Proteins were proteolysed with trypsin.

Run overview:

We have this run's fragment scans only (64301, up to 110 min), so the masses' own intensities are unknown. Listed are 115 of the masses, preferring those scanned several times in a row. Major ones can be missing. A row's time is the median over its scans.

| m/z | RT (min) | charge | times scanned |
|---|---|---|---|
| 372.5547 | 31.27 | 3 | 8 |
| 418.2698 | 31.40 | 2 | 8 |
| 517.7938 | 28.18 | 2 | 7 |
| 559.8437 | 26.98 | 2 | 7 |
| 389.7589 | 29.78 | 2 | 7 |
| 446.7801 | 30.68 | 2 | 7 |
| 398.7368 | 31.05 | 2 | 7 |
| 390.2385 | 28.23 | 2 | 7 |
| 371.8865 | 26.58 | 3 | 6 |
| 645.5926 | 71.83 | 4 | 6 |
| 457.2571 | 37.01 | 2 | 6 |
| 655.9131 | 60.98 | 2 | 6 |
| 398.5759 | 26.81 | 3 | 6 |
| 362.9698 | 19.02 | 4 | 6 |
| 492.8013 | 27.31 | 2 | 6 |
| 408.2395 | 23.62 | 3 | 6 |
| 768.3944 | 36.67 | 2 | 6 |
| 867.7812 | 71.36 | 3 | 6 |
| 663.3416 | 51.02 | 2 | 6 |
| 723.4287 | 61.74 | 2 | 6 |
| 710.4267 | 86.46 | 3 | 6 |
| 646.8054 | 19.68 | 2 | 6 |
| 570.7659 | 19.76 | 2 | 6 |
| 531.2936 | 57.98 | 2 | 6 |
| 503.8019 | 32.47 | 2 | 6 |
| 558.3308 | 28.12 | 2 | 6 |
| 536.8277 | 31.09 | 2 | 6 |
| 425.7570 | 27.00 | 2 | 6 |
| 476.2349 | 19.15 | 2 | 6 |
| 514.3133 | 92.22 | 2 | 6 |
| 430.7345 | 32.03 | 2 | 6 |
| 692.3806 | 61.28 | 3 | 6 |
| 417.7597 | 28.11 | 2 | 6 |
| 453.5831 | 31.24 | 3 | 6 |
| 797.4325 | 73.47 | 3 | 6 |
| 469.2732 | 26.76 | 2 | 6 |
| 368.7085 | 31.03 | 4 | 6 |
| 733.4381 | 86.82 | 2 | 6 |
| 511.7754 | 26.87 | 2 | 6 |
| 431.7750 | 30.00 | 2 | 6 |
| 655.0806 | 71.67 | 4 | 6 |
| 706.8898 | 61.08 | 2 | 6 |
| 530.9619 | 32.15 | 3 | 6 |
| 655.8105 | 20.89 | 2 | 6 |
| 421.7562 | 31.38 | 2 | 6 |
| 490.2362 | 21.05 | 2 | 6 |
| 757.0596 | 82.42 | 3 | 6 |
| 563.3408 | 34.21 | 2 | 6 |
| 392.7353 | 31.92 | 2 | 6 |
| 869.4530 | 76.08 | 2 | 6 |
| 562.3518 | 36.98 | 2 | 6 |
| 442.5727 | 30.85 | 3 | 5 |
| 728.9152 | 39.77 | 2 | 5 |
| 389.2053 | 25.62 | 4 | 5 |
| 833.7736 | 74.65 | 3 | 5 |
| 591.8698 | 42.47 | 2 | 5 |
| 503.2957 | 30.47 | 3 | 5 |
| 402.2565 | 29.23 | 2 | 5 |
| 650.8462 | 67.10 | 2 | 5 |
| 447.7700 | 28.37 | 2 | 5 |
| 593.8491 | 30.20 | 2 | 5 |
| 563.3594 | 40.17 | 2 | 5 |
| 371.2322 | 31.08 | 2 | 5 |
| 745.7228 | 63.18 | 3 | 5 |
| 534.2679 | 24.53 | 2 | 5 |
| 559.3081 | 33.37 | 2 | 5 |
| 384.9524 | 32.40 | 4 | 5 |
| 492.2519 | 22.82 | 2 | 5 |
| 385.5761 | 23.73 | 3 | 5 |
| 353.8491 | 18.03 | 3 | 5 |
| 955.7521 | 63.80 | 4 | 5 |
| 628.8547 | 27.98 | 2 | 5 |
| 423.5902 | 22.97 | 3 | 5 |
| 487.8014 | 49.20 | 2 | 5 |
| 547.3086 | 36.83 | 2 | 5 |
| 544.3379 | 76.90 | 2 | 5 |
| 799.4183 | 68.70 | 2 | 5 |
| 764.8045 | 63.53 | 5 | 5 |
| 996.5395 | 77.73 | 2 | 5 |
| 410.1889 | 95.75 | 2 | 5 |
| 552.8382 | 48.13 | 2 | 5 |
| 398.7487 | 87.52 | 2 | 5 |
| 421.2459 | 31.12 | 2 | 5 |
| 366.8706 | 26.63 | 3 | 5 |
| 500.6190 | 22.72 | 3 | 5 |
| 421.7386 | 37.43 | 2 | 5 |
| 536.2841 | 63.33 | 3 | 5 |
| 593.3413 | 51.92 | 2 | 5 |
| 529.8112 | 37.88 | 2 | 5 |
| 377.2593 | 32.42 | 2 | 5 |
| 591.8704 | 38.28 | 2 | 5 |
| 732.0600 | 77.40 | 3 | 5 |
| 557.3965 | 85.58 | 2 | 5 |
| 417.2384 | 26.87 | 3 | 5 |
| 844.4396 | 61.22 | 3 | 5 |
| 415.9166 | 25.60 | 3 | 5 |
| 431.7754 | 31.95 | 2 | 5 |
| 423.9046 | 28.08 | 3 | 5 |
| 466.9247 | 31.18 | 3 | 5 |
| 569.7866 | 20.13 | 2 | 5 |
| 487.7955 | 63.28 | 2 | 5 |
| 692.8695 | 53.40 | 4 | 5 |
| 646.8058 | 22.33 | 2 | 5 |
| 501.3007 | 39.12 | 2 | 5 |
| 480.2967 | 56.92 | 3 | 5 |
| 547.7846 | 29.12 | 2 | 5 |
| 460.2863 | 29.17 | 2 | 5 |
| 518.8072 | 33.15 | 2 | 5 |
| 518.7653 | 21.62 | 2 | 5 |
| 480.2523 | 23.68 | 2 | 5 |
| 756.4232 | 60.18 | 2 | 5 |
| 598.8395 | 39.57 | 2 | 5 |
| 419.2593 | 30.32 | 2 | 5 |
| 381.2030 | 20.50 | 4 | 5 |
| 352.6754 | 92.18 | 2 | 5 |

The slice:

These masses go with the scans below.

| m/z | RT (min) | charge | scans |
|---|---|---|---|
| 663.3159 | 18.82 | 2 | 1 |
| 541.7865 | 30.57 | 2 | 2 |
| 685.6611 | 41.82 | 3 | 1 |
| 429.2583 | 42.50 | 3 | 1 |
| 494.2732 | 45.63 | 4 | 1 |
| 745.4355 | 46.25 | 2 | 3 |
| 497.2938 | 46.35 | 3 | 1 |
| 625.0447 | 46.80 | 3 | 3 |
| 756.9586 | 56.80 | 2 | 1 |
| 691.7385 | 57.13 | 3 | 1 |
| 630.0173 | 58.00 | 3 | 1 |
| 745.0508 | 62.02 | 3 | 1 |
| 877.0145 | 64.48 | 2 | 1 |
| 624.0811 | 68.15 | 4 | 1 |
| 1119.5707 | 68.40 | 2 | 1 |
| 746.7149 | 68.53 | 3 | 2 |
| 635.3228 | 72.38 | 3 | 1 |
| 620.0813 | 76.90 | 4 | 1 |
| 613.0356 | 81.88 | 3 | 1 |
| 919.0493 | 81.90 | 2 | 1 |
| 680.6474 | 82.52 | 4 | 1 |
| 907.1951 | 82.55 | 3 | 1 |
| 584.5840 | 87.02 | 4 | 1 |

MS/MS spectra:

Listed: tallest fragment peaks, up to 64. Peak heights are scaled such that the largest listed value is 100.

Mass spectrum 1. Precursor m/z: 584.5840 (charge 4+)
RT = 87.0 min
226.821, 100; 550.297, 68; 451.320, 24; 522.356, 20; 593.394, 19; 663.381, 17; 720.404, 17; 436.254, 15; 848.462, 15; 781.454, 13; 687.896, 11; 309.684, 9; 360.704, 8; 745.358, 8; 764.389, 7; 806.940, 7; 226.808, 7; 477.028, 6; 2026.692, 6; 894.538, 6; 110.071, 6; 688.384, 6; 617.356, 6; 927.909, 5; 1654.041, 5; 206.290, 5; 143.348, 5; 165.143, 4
Candidate: [+304.2071]-MNIGQILETHLGMAAK[+304.2071]
Match confidence: very strong, 99%
Annotation: [(550.297, "b2"), (451.320, "y1"), (522.356, "y2"), (593.394, "y3"), (663.381, "b3"), (720.404, "b4"), (436.254, "b1"), (848.462, "b5"), (781.454, "y5"), (687.896, "y10^2"), (894.538, "y6"), (110.071, "H immonium")]

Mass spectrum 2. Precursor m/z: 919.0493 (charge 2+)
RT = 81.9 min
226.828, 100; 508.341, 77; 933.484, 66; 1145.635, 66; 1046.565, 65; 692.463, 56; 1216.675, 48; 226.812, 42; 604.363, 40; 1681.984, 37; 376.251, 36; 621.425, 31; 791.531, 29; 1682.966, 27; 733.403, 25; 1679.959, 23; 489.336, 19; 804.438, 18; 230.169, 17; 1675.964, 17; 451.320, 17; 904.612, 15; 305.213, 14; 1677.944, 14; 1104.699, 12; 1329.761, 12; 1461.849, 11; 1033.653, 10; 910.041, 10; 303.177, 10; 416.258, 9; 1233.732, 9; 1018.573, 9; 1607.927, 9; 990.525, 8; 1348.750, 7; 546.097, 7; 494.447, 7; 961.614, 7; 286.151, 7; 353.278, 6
Candidate: [+304.2071]-AIDEAELVALGK[+304.2071]
Match confidence: very strong, 99%
Annotation: [(508.341, "y2"), (933.484, "b6"), (1145.635, "b8"), (1046.565, "b7"), (692.463, "y4"), (1216.675, "b9"), (604.363, "b3"), (376.251, "b1"), (621.425, "y3"), (791.531, "y5"), (733.403, "b4"), (489.336, "b2"), (804.438, "b5"), (451.320, "y1"), (904.612, "y6"), (305.213, "cleaved tag"), (1104.699, "y8"), (1329.761, "b10"), (1461.849, "y11"), (1033.653, "y7"), (910.041, "precursor-18^2"), (1233.732, "y9"), (1018.573, "a7")]

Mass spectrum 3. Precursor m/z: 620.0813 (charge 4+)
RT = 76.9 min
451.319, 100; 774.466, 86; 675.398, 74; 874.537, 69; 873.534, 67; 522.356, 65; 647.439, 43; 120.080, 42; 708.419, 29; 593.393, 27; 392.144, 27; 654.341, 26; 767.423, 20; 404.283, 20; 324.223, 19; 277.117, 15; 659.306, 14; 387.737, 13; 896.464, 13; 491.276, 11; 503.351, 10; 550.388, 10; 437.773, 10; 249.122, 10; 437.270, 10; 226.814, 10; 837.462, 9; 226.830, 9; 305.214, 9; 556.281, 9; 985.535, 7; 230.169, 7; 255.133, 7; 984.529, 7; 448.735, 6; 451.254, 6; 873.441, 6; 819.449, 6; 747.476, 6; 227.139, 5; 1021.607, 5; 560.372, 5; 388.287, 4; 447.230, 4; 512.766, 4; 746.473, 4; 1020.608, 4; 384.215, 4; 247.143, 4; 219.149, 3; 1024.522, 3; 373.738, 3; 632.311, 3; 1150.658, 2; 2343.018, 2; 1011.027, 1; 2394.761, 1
Candidate: [+304.2071]-ADYLEQSSTMASEIPVK[+304.2071]
Match confidence: very strong, 99%
Annotation: [(451.319, "y1"), (647.439, "y3"), (654.341, "b3"), (767.423, "b4"), (324.223, "y3^2"), (896.464, "b5"), (491.276, "b2"), (550.388, "y2"), (305.214, "cleaved tag"), (1024.522, "b6")]
Likely also present: [+304.2071]-VVGDVVFEDAAK[+304.2071], 3+, precursor 619.69. Ions: b2 503.351, y2 522.356, b3 560.372, y3 593.393, b4 675.398, y4 708.419, b5 774.466, y5 837.462, b6 873.534, y6 984.529, b7 1020.608

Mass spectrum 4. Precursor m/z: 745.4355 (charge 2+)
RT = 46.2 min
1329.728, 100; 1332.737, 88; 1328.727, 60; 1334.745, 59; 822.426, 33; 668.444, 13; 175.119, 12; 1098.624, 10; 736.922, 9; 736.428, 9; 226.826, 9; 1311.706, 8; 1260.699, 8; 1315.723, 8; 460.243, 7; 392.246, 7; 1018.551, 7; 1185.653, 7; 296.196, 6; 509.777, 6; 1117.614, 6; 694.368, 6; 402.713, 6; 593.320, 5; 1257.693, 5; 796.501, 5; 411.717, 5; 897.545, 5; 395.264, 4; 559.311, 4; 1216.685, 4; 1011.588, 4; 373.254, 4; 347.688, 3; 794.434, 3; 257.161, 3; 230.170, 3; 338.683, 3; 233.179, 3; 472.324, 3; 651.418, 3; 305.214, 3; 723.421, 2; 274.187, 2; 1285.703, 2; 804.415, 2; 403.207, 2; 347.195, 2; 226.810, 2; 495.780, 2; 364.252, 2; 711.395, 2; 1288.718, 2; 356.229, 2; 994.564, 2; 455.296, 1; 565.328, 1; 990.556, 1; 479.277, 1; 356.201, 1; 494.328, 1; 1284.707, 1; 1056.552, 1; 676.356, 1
Candidate: [+304.2071]-SSNTQPVVVVR
Match confidence: very strong, 99%
Annotation: [(822.426, "b5"), (668.444, "y6"), (175.119, "y1"), (1098.624, "y10"), (736.922, "precursor-17^2"), (736.428, "precursor-18^2"), (392.246, "b1"), (1018.551, "b7"), (296.196, "PVV internal"), (1117.614, "b8"), (694.368, "b4"), (593.320, "b3"), (796.501, "y7"), (897.545, "y8"), (395.264, "PVVV internal"), (1216.685, "b9"), (1011.588, "y9"), (373.254, "y3"), (794.434, "a5"), (257.161, "y2-17"), (472.324, "y4"), (651.418, "y6-17"), (305.214, "cleaved tag"), (274.187, "y2"), (804.415, "b5-18"), (364.252, "a1"), (356.229, "y3-17"), (994.564, "y9-17"), (455.296, "y4-17"), (565.328, "a3"), (990.556, "a7"), (479.277, "b2"), (676.356, "b4-18")]

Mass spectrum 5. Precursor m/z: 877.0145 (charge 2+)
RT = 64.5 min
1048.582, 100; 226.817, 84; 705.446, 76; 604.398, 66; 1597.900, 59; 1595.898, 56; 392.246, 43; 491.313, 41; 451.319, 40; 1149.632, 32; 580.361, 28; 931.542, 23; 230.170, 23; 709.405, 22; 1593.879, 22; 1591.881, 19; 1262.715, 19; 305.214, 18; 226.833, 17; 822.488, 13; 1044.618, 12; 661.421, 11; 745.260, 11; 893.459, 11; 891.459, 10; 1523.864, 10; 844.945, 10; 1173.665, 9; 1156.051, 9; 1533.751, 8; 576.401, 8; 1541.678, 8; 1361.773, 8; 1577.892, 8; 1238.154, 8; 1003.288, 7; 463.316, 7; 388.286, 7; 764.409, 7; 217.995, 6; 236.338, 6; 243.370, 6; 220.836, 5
Candidate: [+304.2071]-SVITPEIEQ[+0.9840]K[+304.2071]
Match confidence: very strong, 99%
Annotation: [(1048.582, "y6"), (705.446, "b4"), (604.398, "b3"), (392.246, "b1"), (491.313, "b2"), (451.319, "y1"), (1149.632, "y7"), (580.361, "y2"), (931.542, "b6"), (709.405, "y3"), (1262.715, "y8"), (305.214, "cleaved tag"), (822.488, "y4"), (1044.618, "b7"), (1173.665, "b8"), (576.401, "a3"), (1361.773, "y9"), (463.316, "a2")]

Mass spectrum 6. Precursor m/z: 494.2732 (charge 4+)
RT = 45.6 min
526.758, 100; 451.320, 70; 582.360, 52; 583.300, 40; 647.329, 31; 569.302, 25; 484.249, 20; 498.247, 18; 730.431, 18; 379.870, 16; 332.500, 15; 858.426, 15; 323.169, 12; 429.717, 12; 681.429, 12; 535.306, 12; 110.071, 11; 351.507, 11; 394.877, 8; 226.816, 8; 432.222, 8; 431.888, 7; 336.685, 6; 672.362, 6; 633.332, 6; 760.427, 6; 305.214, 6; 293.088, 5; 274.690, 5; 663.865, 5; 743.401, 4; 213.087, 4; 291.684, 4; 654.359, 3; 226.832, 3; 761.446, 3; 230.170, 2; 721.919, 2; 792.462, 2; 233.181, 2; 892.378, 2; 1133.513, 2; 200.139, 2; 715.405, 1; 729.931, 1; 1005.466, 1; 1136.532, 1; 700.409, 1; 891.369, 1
Candidate: [+304.2071]-TEHADHGLQVMK[+304.2071]
Match confidence: very strong, 99%
Annotation: [(526.758, "b7^2"), (451.320, "y1"), (582.360, "y2"), (583.300, "b8^2"), (647.329, "b9^2"), (498.247, "b6^2"), (332.500, "b6^3"), (858.426, "b5"), (429.717, "b5^2"), (681.429, "y3"), (535.306, "b2"), (110.071, "H immonium"), (351.507, "b7^3"), (432.222, "b9^3 iso1"), (431.888, "b9^3"), (336.685, "b3^2"), (672.362, "b3"), (305.214, "cleaved tag"), (743.401, "b4"), (291.684, "y2^2"), (654.359, "b3-18"), (792.462, "y4-17"), (715.405, "a4")]

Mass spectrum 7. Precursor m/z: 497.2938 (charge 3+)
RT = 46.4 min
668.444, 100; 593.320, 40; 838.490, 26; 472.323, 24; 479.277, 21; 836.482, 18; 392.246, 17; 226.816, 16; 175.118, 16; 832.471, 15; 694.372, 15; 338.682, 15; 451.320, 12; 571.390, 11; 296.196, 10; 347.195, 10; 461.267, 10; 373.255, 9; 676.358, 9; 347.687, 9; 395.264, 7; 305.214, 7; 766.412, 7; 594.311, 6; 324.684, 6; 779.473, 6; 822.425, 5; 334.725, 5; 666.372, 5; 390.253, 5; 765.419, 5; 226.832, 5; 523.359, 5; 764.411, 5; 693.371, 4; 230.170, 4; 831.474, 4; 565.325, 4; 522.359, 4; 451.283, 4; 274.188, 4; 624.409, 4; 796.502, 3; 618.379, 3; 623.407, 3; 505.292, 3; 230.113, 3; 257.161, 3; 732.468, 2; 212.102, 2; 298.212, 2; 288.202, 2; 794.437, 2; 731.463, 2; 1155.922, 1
Same neutral mass as scan 4, in a different charge state and at about the same time. Shared peaks include that scan's b4, b5, y1, y2, y3, y4, y6 and y7.
Candidate: [+304.2071]-SSNTQPVVVVR
Match confidence: very strong, 99%
Annotation: [(668.444, "y6"), (593.320, "b3"), (472.323, "y4"), (479.277, "b2"), (392.246, "b1"), (175.118, "y1"), (694.372, "b4"), (571.390, "y5"), (296.196, "PVV internal"), (461.267, "b2-18"), (373.255, "y3"), (676.358, "b4-18"), (395.264, "PVVV internal"), (305.214, "cleaved tag"), (779.473, "y7-17"), (822.425, "b5"), (334.725, "y6^2"), (666.372, "a4"), (565.325, "a3"), (451.283, "a2"), (274.188, "y2"), (796.502, "y7"), (230.113, "TQ internal"), (257.161, "y2-17"), (212.102, "TQ-18 internal"), (298.212, "VVV internal")]

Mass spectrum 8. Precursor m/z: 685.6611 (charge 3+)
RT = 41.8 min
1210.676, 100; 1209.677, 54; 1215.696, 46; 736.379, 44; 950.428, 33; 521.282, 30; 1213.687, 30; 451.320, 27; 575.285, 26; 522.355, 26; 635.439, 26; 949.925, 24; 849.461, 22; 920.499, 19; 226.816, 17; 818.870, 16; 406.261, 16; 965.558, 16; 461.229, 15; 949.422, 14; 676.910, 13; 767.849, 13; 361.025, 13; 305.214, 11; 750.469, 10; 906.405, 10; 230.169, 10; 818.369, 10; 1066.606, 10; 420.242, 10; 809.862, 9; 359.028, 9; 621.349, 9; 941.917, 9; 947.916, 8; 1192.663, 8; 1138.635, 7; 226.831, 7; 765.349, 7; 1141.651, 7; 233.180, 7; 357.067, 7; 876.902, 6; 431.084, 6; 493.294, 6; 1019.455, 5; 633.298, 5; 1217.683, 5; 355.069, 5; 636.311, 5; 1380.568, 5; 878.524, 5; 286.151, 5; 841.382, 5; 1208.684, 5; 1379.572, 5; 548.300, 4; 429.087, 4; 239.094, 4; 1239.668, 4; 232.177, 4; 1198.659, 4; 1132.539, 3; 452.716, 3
Candidate: [+304.2071]-DQNEDIDREDFAQR
Match confidence: very strong, 99%
Annotation: [(521.282, "y4"), (575.285, "y9^2"), (818.870, "y13^2 iso1"), (461.229, "y7^2"), (767.849, "b10^2"), (305.214, "cleaved tag"), (906.405, "b5"), (818.369, "y13^2"), (420.242, "b1"), (809.862, "y13-17^2"), (765.349, "y6"), (876.902, "b12^2"), (1019.455, "y8-17"), (636.311, "y5"), (286.151, "y2-17"), (841.382, "b11^2"), (548.300, "b2"), (1132.539, "y9-17"), (452.716, "y7-17^2")]

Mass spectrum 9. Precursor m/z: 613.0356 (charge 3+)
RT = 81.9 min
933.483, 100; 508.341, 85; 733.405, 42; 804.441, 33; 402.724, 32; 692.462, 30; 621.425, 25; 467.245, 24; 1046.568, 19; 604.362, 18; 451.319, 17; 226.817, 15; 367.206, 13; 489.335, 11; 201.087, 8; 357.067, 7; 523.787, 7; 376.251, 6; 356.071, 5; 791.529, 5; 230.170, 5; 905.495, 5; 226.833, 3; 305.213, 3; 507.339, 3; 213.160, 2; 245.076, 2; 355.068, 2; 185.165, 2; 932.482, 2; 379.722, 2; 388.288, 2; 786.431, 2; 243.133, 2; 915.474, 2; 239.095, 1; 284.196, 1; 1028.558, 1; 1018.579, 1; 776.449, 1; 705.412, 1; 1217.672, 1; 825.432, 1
Same neutral mass as scan 2, at another charge and at about the same time. The peaks in common include scan 2's b5, b6, b7, y1, y2, y3, y4 and y5.
Candidate: [+304.2071]-AIDEAELVALGK[+304.2071]
Match confidence: very strong, 99%
Annotation: [(933.483, "b6"), (508.341, "y2"), (733.405, "b4"), (804.441, "b5"), (692.462, "y4"), (621.425, "y3"), (1046.568, "b7"), (604.362, "b3"), (451.319, "y1"), (489.335, "b2"), (201.087, "EA internal"), (376.251, "b1"), (791.529, "y5"), (305.213, "cleaved tag"), (213.160, "LV internal"), (245.076, "DE internal"), (185.165, "LV-28 internal"), (786.431, "b5-18"), (243.133, "EL internal"), (915.474, "b6-18"), (284.196, "LVA internal"), (1028.558, "b7-18"), (1018.579, "a7"), (776.449, "a5"), (705.412, "a4")]

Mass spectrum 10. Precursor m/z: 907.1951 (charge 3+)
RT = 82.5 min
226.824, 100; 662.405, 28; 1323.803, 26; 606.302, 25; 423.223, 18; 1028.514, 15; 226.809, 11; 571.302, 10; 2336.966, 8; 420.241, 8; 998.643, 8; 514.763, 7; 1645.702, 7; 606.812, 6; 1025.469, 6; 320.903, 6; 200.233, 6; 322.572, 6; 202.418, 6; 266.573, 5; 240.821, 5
Candidate: [+304.2071]-N[+0.9840]GEPPLDIAAIPLDDK[+304.2071]K[+304.2071]
Match confidence: strong, 90%
Annotation: [(662.405, "y6^2"), (1323.803, "y6"), (606.302, "b3"), (423.223, "PPLD internal"), (1028.514, "b7"), (420.241, "b1"), (998.643, "y3")]

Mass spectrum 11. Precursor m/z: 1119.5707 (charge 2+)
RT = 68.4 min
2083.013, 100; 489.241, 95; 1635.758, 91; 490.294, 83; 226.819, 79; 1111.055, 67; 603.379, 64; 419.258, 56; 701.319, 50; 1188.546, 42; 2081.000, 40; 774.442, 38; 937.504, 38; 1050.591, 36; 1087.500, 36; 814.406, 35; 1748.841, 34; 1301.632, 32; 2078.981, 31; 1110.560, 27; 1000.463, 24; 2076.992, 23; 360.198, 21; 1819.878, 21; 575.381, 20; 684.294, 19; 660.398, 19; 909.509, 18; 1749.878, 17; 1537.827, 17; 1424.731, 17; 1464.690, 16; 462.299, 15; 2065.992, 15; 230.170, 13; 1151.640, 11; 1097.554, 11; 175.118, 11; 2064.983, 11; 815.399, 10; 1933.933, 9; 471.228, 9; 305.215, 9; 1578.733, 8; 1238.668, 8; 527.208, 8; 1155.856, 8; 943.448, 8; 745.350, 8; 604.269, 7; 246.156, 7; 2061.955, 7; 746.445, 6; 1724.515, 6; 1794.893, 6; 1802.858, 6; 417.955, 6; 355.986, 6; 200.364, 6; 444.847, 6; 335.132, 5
Candidate: [+304.2071]-NAIGNYITSGELPDENAR
Match confidence: very strong, 99%
Annotation: [(489.241, "y4"), (1635.758, "y15"), (490.294, "b2"), (1111.055, "precursor-17^2"), (603.379, "b3"), (419.258, "b1"), (701.319, "y6"), (1188.546, "y11"), (774.442, "b5"), (937.504, "b6"), (1050.591, "b7"), (1087.500, "y10"), (814.406, "y7"), (1748.841, "y16"), (1301.632, "y12"), (1110.560, "precursor-18^2"), (1000.463, "y9"), (360.198, "y3"), (1819.878, "y17"), (575.381, "a3"), (684.294, "y6-17"), (660.398, "b4"), (909.509, "a6"), (1537.827, "b12"), (1424.731, "b11"), (1464.690, "y13"), (462.299, "a2"), (1151.640, "b8"), (175.118, "y1"), (471.228, "y4-18"), (305.215, "cleaved tag"), (1578.733, "y14"), (1238.668, "b9"), (527.208, "PDENA internal"), (943.448, "y8"), (604.269, "y5"), (246.156, "y2"), (746.445, "a5"), (1802.858, "y17-17"), (335.132, "GNY internal")]

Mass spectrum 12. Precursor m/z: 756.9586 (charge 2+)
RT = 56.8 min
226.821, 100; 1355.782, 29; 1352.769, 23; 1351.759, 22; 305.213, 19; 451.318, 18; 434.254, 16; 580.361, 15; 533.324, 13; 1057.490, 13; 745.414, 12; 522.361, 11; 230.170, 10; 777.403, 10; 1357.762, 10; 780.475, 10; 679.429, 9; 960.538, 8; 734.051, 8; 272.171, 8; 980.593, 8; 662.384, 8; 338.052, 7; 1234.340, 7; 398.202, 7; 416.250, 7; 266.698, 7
Candidate: [+304.2071]-EVTVTVEK[+304.2071]
Match confidence: strong, 95%
Annotation: [(305.213, "cleaved tag"), (451.318, "y1"), (434.254, "b1"), (580.361, "y2"), (533.324, "b2"), (780.475, "y4"), (679.429, "y3"), (980.593, "y6")]

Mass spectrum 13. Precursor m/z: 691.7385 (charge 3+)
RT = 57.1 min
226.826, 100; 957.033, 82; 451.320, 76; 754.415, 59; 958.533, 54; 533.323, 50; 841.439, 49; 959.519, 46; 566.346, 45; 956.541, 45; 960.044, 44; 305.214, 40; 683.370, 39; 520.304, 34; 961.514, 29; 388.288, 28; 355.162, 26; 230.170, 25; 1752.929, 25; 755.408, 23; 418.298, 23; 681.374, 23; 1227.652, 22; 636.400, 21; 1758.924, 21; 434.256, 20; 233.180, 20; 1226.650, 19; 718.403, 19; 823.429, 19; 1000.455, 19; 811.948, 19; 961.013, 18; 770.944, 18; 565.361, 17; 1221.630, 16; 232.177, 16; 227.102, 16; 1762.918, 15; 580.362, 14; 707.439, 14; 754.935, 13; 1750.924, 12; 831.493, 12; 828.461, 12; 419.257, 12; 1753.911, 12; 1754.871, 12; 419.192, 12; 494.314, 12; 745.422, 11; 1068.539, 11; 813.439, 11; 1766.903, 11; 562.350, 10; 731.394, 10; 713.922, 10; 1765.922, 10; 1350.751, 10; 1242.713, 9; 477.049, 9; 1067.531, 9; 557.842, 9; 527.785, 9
Candidate: [+304.2071]-IDNALEK[+304.2071]N[+0.9840]DK[+304.2071]
Match confidence: very strong, 98%
Annotation: [(451.320, "y1"), (533.323, "b2"), (566.346, "y2"), (305.214, "cleaved tag"), (418.298, "b1"), (681.374, "y3"), (718.403, "b4"), (811.948, "b9^2"), (770.944, "y8^2"), (831.493, "b5"), (828.461, "y9^2"), (745.422, "b8-18^2"), (713.922, "y7^2"), (1242.713, "y5")]

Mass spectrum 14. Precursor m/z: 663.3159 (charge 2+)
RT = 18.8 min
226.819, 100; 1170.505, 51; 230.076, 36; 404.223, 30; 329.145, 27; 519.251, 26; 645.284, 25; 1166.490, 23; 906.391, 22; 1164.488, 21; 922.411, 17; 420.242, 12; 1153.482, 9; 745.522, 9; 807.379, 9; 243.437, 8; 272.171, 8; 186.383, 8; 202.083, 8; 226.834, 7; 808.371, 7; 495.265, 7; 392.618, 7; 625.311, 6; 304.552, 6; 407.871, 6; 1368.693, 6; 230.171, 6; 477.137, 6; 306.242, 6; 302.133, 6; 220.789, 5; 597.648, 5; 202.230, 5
Candidate: [+304.2071]-DNGTDDQTR
Match confidence: weak, 50%
Annotation: [(404.223, "y3"), (519.251, "y4"), (906.391, "y8"), (922.411, "b6"), (420.242, "b1"), (807.379, "b5")]

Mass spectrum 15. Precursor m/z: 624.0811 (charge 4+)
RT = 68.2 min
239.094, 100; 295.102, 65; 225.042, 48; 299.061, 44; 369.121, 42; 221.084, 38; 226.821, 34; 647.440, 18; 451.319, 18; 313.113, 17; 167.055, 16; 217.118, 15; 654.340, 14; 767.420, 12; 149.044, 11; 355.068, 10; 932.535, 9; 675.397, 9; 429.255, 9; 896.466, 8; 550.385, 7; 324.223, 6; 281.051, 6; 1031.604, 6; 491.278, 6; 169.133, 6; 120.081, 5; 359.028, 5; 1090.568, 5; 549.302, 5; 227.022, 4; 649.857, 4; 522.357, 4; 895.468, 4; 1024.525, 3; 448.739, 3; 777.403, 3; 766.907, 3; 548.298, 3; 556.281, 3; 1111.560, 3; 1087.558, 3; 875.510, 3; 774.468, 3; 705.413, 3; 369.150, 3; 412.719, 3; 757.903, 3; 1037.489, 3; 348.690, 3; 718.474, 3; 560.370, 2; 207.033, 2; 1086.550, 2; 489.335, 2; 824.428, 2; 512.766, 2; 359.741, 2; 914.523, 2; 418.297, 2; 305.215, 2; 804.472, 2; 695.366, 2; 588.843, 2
Against scan 3, this peptide measures about 16.00 Da heavier. Shared peaks include scan 3's b3, b4, b5, b6, y1, y2, y3 and y3^2.
Candidate: [+304.2071]-ADYLEQSSTM[+15.9949]ASEIPVK[+304.2071]
Match confidence: strong, 90%
Annotation: [(647.440, "y3"), (451.319, "y1"), (654.340, "b3"), (767.420, "b4"), (896.466, "b5"), (550.385, "y2"), (324.223, "y3^2"), (491.278, "b2"), (1024.525, "b6"), (1111.560, "b7"), (305.215, "cleaved tag")]

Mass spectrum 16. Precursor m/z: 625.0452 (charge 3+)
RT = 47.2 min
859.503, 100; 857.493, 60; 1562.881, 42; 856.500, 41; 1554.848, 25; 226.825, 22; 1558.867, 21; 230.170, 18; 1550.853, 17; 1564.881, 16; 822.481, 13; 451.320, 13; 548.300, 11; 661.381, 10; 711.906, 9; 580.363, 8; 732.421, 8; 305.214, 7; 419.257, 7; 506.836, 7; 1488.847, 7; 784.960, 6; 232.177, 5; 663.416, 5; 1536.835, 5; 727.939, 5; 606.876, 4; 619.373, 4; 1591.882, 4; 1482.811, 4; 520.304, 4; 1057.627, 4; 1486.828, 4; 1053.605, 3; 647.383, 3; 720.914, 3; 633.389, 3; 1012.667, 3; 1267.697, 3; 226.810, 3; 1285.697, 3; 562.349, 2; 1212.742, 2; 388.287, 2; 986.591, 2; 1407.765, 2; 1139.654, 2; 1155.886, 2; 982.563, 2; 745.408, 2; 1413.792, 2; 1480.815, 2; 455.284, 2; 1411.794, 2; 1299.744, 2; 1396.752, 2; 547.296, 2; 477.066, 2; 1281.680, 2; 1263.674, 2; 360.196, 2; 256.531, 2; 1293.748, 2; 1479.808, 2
Candidate: [+304.2071]-NELAEK[+304.2071]EK[+304.2071]
Match confidence: very strong, 99%
Annotation: [(451.320, "y1"), (548.300, "b2"), (661.381, "b3"), (711.906, "b7^2"), (580.363, "y2"), (732.421, "b4"), (305.214, "cleaved tag"), (419.257, "b1"), (506.836, "y3^2"), (663.416, "y6^2"), (727.939, "y7^2"), (606.876, "y5^2"), (619.373, "precursor-17^3"), (520.304, "a2"), (647.383, "b6^2"), (633.389, "a3"), (1012.667, "y3"), (562.349, "y2-18"), (1212.742, "y5")]

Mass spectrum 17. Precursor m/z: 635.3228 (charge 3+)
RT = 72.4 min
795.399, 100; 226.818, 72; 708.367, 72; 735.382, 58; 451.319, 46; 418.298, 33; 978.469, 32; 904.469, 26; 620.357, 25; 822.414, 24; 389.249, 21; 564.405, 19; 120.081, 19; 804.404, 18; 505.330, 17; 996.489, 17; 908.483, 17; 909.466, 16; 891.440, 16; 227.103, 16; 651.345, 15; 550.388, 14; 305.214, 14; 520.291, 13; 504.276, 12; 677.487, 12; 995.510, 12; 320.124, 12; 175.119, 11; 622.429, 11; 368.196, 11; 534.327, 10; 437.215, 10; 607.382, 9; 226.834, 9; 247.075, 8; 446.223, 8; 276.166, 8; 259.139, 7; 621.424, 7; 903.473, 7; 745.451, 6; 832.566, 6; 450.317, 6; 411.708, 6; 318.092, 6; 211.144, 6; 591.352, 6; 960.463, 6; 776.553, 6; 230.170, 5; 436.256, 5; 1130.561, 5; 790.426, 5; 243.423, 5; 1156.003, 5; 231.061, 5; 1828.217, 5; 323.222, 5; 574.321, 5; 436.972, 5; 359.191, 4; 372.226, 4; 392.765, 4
Candidate: [+304.2071]-LSDDSSSLSGFDLTR
Match confidence: very strong, 99%
Annotation: [(795.399, "y7"), (708.367, "y6"), (735.382, "b4"), (418.298, "b1"), (978.469, "b7-18"), (620.357, "b3"), (822.414, "b5"), (389.249, "y3"), (120.081, "F immonium"), (804.404, "b5-18"), (505.330, "b2"), (996.489, "b7"), (908.483, "y8"), (891.440, "b6-18"), (651.345, "y5"), (305.214, "cleaved tag"), (504.276, "y4"), (995.510, "y9"), (320.124, "GFD internal"), (175.119, "y1"), (276.166, "y2"), (259.139, "y2-17"), (318.092, "SDD internal"), (231.061, "DD internal"), (372.226, "y3-17")]

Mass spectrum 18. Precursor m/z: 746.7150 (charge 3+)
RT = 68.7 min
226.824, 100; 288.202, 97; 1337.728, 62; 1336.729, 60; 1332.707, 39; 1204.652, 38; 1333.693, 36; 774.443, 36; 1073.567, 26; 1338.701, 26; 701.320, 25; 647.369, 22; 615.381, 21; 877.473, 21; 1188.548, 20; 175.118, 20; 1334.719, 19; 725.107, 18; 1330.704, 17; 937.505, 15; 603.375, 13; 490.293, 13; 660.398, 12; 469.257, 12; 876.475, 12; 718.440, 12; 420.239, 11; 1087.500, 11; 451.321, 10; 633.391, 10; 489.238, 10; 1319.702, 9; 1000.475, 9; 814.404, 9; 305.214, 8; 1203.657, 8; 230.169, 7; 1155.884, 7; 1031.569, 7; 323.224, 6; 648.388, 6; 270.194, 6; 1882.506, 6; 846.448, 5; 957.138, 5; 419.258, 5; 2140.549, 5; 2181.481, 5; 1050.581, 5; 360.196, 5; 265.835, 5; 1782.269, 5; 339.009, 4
The same neutral mass as scan 11, at another charge and at about the same time. Recurring here: that scan's y1, y3, y4, y6, y7, y9, y10 and y11.
Candidate: [+304.2071]-NAIGNYITSGELPDENAR
Match confidence: very strong, 99%
Annotation: [(774.443, "b5"), (701.320, "y6"), (1188.548, "y11"), (175.118, "y1"), (937.505, "b6"), (603.375, "b3"), (490.293, "b2"), (660.398, "b4"), (1087.500, "y10"), (489.238, "y4"), (1000.475, "y9"), (814.404, "y7"), (305.214, "cleaved tag"), (419.258, "b1"), (1050.581, "b7"), (360.196, "y3")]
Likely also present: [+304.2071]-GTLGQDVIDIR, 2+, precursor 745.93. Ions: y2 288.202, y5 615.381, b4 633.391, b6 876.475, b9 1203.657

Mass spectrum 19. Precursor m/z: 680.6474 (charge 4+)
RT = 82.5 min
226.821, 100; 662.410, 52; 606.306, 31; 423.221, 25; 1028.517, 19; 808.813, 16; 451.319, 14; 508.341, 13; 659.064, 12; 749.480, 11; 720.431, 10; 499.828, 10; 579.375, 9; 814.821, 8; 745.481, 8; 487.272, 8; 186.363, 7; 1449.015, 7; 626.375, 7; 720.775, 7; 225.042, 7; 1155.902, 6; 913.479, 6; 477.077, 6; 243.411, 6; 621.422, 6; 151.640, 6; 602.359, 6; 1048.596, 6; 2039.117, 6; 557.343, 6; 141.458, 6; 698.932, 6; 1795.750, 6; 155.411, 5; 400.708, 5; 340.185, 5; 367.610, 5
The same neutral mass as scan 10, in a different charge state and at about the same time. The peaks in common include scan 10's b3, b7 and y6^2.
Candidate: [+304.2071]-N[+0.9840]GEPPLDIAAIPLDDK[+304.2071]K[+304.2071]
Match confidence: strong, 85%
Annotation: [(662.410, "y6^2"), (606.306, "b3"), (423.221, "PPLD internal"), (1028.517, "b7"), (451.319, "y1"), (499.828, "y3^2"), (557.343, "y4^2")]

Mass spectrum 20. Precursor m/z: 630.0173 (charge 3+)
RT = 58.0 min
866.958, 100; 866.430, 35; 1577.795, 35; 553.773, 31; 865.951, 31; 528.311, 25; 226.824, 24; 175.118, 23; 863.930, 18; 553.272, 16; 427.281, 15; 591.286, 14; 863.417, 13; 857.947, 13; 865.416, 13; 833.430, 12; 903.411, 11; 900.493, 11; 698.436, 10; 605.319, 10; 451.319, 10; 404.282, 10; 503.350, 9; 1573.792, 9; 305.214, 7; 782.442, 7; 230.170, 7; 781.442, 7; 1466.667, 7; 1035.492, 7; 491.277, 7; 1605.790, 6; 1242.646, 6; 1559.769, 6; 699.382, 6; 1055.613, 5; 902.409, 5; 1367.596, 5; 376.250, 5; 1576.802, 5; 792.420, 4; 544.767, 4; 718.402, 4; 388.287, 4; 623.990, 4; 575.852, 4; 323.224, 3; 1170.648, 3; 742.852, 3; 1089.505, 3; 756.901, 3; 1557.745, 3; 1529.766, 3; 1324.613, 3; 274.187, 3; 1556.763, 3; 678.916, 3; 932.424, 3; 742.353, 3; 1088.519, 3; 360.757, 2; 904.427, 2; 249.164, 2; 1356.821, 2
Candidate: [+304.2071]-ADNLDSDFK[+304.2071]VR
Match confidence: very strong, 99%
Annotation: [(528.311, "y6^2"), (175.118, "y1"), (427.281, "y4^2"), (833.430, "b5"), (605.319, "b3"), (305.214, "cleaved tag"), (1035.492, "b7"), (491.277, "b2"), (699.382, "y9^2"), (1055.613, "y6"), (376.250, "b1"), (718.402, "b4"), (1170.648, "y7"), (756.901, "y10^2"), (274.187, "y2")]

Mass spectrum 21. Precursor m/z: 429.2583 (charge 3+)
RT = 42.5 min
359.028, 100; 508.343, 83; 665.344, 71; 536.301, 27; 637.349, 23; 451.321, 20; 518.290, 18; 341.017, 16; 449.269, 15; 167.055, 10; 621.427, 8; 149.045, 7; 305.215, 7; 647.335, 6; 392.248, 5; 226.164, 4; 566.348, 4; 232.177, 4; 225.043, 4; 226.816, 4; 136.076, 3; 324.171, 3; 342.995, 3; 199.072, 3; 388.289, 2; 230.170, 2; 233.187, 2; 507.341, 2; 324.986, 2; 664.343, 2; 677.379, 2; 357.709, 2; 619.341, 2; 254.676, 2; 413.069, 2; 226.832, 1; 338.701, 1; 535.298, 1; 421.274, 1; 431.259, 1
Candidate: [+304.2071]-SGSELGK[+304.2071]
Match confidence: strong, 95%
Annotation: [(508.343, "y2"), (665.344, "b4"), (536.301, "b3"), (637.349, "a4"), (451.321, "y1"), (518.290, "b3-18"), (449.269, "b2"), (621.427, "y3"), (305.215, "cleaved tag"), (647.335, "b4-18"), (392.248, "b1"), (226.164, "y1^2"), (254.676, "y2^2"), (421.274, "a2"), (431.259, "b2-18")]

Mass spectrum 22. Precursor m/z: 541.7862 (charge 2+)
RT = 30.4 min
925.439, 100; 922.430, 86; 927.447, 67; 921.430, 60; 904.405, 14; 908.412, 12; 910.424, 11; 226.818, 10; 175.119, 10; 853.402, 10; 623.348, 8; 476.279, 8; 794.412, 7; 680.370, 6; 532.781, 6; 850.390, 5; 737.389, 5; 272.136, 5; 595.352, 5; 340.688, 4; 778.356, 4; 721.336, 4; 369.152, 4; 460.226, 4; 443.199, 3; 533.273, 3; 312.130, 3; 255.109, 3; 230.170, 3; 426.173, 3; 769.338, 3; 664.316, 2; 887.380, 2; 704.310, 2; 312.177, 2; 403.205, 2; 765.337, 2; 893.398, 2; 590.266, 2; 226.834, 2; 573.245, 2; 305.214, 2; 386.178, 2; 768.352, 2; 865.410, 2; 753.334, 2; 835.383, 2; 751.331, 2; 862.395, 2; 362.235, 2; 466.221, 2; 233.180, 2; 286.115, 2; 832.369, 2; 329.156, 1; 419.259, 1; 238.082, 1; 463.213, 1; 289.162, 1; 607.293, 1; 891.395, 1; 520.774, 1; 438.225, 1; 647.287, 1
Candidate: [+304.2071]-GGGFGGGNR
Match confidence: very strong, 99%
Annotation: [(175.119, "y1"), (623.348, "b4"), (476.279, "b3"), (794.412, "b7"), (680.370, "b5"), (532.781, "precursor-18^2"), (737.389, "b6"), (272.136, "y2-17"), (595.352, "a4"), (721.336, "y8"), (460.226, "y5"), (443.199, "y5-17"), (533.273, "precursor-17^2"), (664.316, "y7"), (704.310, "y8-17"), (403.205, "y4"), (590.266, "y6-17"), (305.214, "cleaved tag"), (386.178, "y4-17"), (362.235, "b1"), (329.156, "y3-17"), (419.259, "b2"), (289.162, "y2"), (607.293, "y6"), (647.287, "y7-17")]

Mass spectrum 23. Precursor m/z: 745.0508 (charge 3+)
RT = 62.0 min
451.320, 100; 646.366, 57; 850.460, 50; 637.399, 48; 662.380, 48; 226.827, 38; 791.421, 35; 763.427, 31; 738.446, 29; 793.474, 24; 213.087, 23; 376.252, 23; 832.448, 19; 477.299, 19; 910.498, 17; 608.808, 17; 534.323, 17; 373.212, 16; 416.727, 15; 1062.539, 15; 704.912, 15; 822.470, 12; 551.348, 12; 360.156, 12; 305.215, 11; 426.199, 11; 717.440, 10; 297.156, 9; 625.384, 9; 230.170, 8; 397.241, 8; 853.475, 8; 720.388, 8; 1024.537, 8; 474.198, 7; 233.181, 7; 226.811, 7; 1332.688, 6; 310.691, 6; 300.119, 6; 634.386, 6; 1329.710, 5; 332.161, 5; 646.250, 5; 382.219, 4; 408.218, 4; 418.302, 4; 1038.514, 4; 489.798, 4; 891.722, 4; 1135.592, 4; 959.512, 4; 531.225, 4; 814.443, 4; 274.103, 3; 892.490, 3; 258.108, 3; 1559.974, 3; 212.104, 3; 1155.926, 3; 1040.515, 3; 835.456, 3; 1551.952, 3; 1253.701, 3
Candidate: [+304.2071]-ATGQTSPDFNGDTWK[+304.2071]
Match confidence: very strong, 99%
Annotation: [(451.320, "y1"), (850.460, "b6"), (637.399, "y2"), (662.380, "b4"), (763.427, "b5"), (738.446, "y3"), (213.087, "PD internal"), (376.252, "b1"), (832.448, "b6-18"), (477.299, "b2"), (910.498, "y5"), (534.323, "b3"), (1062.539, "b8"), (822.470, "a6"), (360.156, "PDF internal"), (305.215, "cleaved tag"), (853.475, "y4"), (1024.537, "y6"), (474.198, "PDFN internal"), (310.691, "y2-17^2"), (300.119, "SPD internal"), (634.386, "a4"), (646.250, "PDFNGD internal"), (274.103, "GDT internal"), (892.490, "y5-18"), (835.456, "y4-18")]
Likely also present: [+304.2071]-TADQAPAQELIPASSK[+304.2071], 3+, precursor 745.75. Ions: y3 625.384, b4 720.388, b5 791.421, y5 793.474, b7 959.512

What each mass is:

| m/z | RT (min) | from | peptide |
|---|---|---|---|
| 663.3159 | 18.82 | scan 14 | [+304.2071]-DNGTDDQTR (uncertain) |
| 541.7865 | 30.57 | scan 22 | [+304.2071]-GGGFGGGNR |
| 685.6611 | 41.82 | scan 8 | [+304.2071]-DQNEDIDREDFAQR |
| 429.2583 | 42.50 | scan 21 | [+304.2071]-SGSELGK[+304.2071] |
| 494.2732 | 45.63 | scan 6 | [+304.2071]-TEHADHGLQVMK[+304.2071] |
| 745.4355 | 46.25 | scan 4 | [+304.2071]-SSNTQPVVVVR |
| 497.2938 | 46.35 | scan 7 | [+304.2071]-SSNTQPVVVVR |
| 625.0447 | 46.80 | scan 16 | [+304.2071]-NELAEK[+304.2071]EK[+304.2071] |
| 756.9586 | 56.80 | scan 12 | [+304.2071]-EVTVTVEK[+304.2071] |
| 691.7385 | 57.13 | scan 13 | [+304.2071]-IDNALEK[+304.2071]N[+0.9840]DK[+304.2071] |
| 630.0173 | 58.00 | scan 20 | [+304.2071]-ADNLDSDFK[+304.2071]VR |
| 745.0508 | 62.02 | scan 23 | [+304.2071]-ATGQTSPDFNGDTWK[+304.2071] |
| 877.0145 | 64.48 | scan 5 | [+304.2071]-SVITPEIEQ[+0.9840]K[+304.2071] |
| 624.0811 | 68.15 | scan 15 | [+304.2071]-ADYLEQSSTM[+15.9949]ASEIPVK[+304.2071] |
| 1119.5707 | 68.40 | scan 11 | [+304.2071]-NAIGNYITSGELPDENAR |
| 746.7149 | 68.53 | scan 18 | [+304.2071]-NAIGNYITSGELPDENAR |
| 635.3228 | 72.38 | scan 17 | [+304.2071]-LSDDSSSLSGFDLTR |
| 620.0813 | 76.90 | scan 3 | [+304.2071]-ADYLEQSSTMASEIPVK[+304.2071] |
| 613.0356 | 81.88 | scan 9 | [+304.2071]-AIDEAELVALGK[+304.2071] |
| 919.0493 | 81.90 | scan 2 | [+304.2071]-AIDEAELVALGK[+304.2071] |
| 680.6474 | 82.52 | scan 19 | [+304.2071]-N[+0.9840]GEPPLDIAAIPLDDK[+304.2071]K[+304.2071] |
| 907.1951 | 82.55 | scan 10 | [+304.2071]-N[+0.9840]GEPPLDIAAIPLDDK[+304.2071]K[+304.2071] |
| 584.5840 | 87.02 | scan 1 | [+304.2071]-MNIGQILETHLGMAAK[+304.2071] |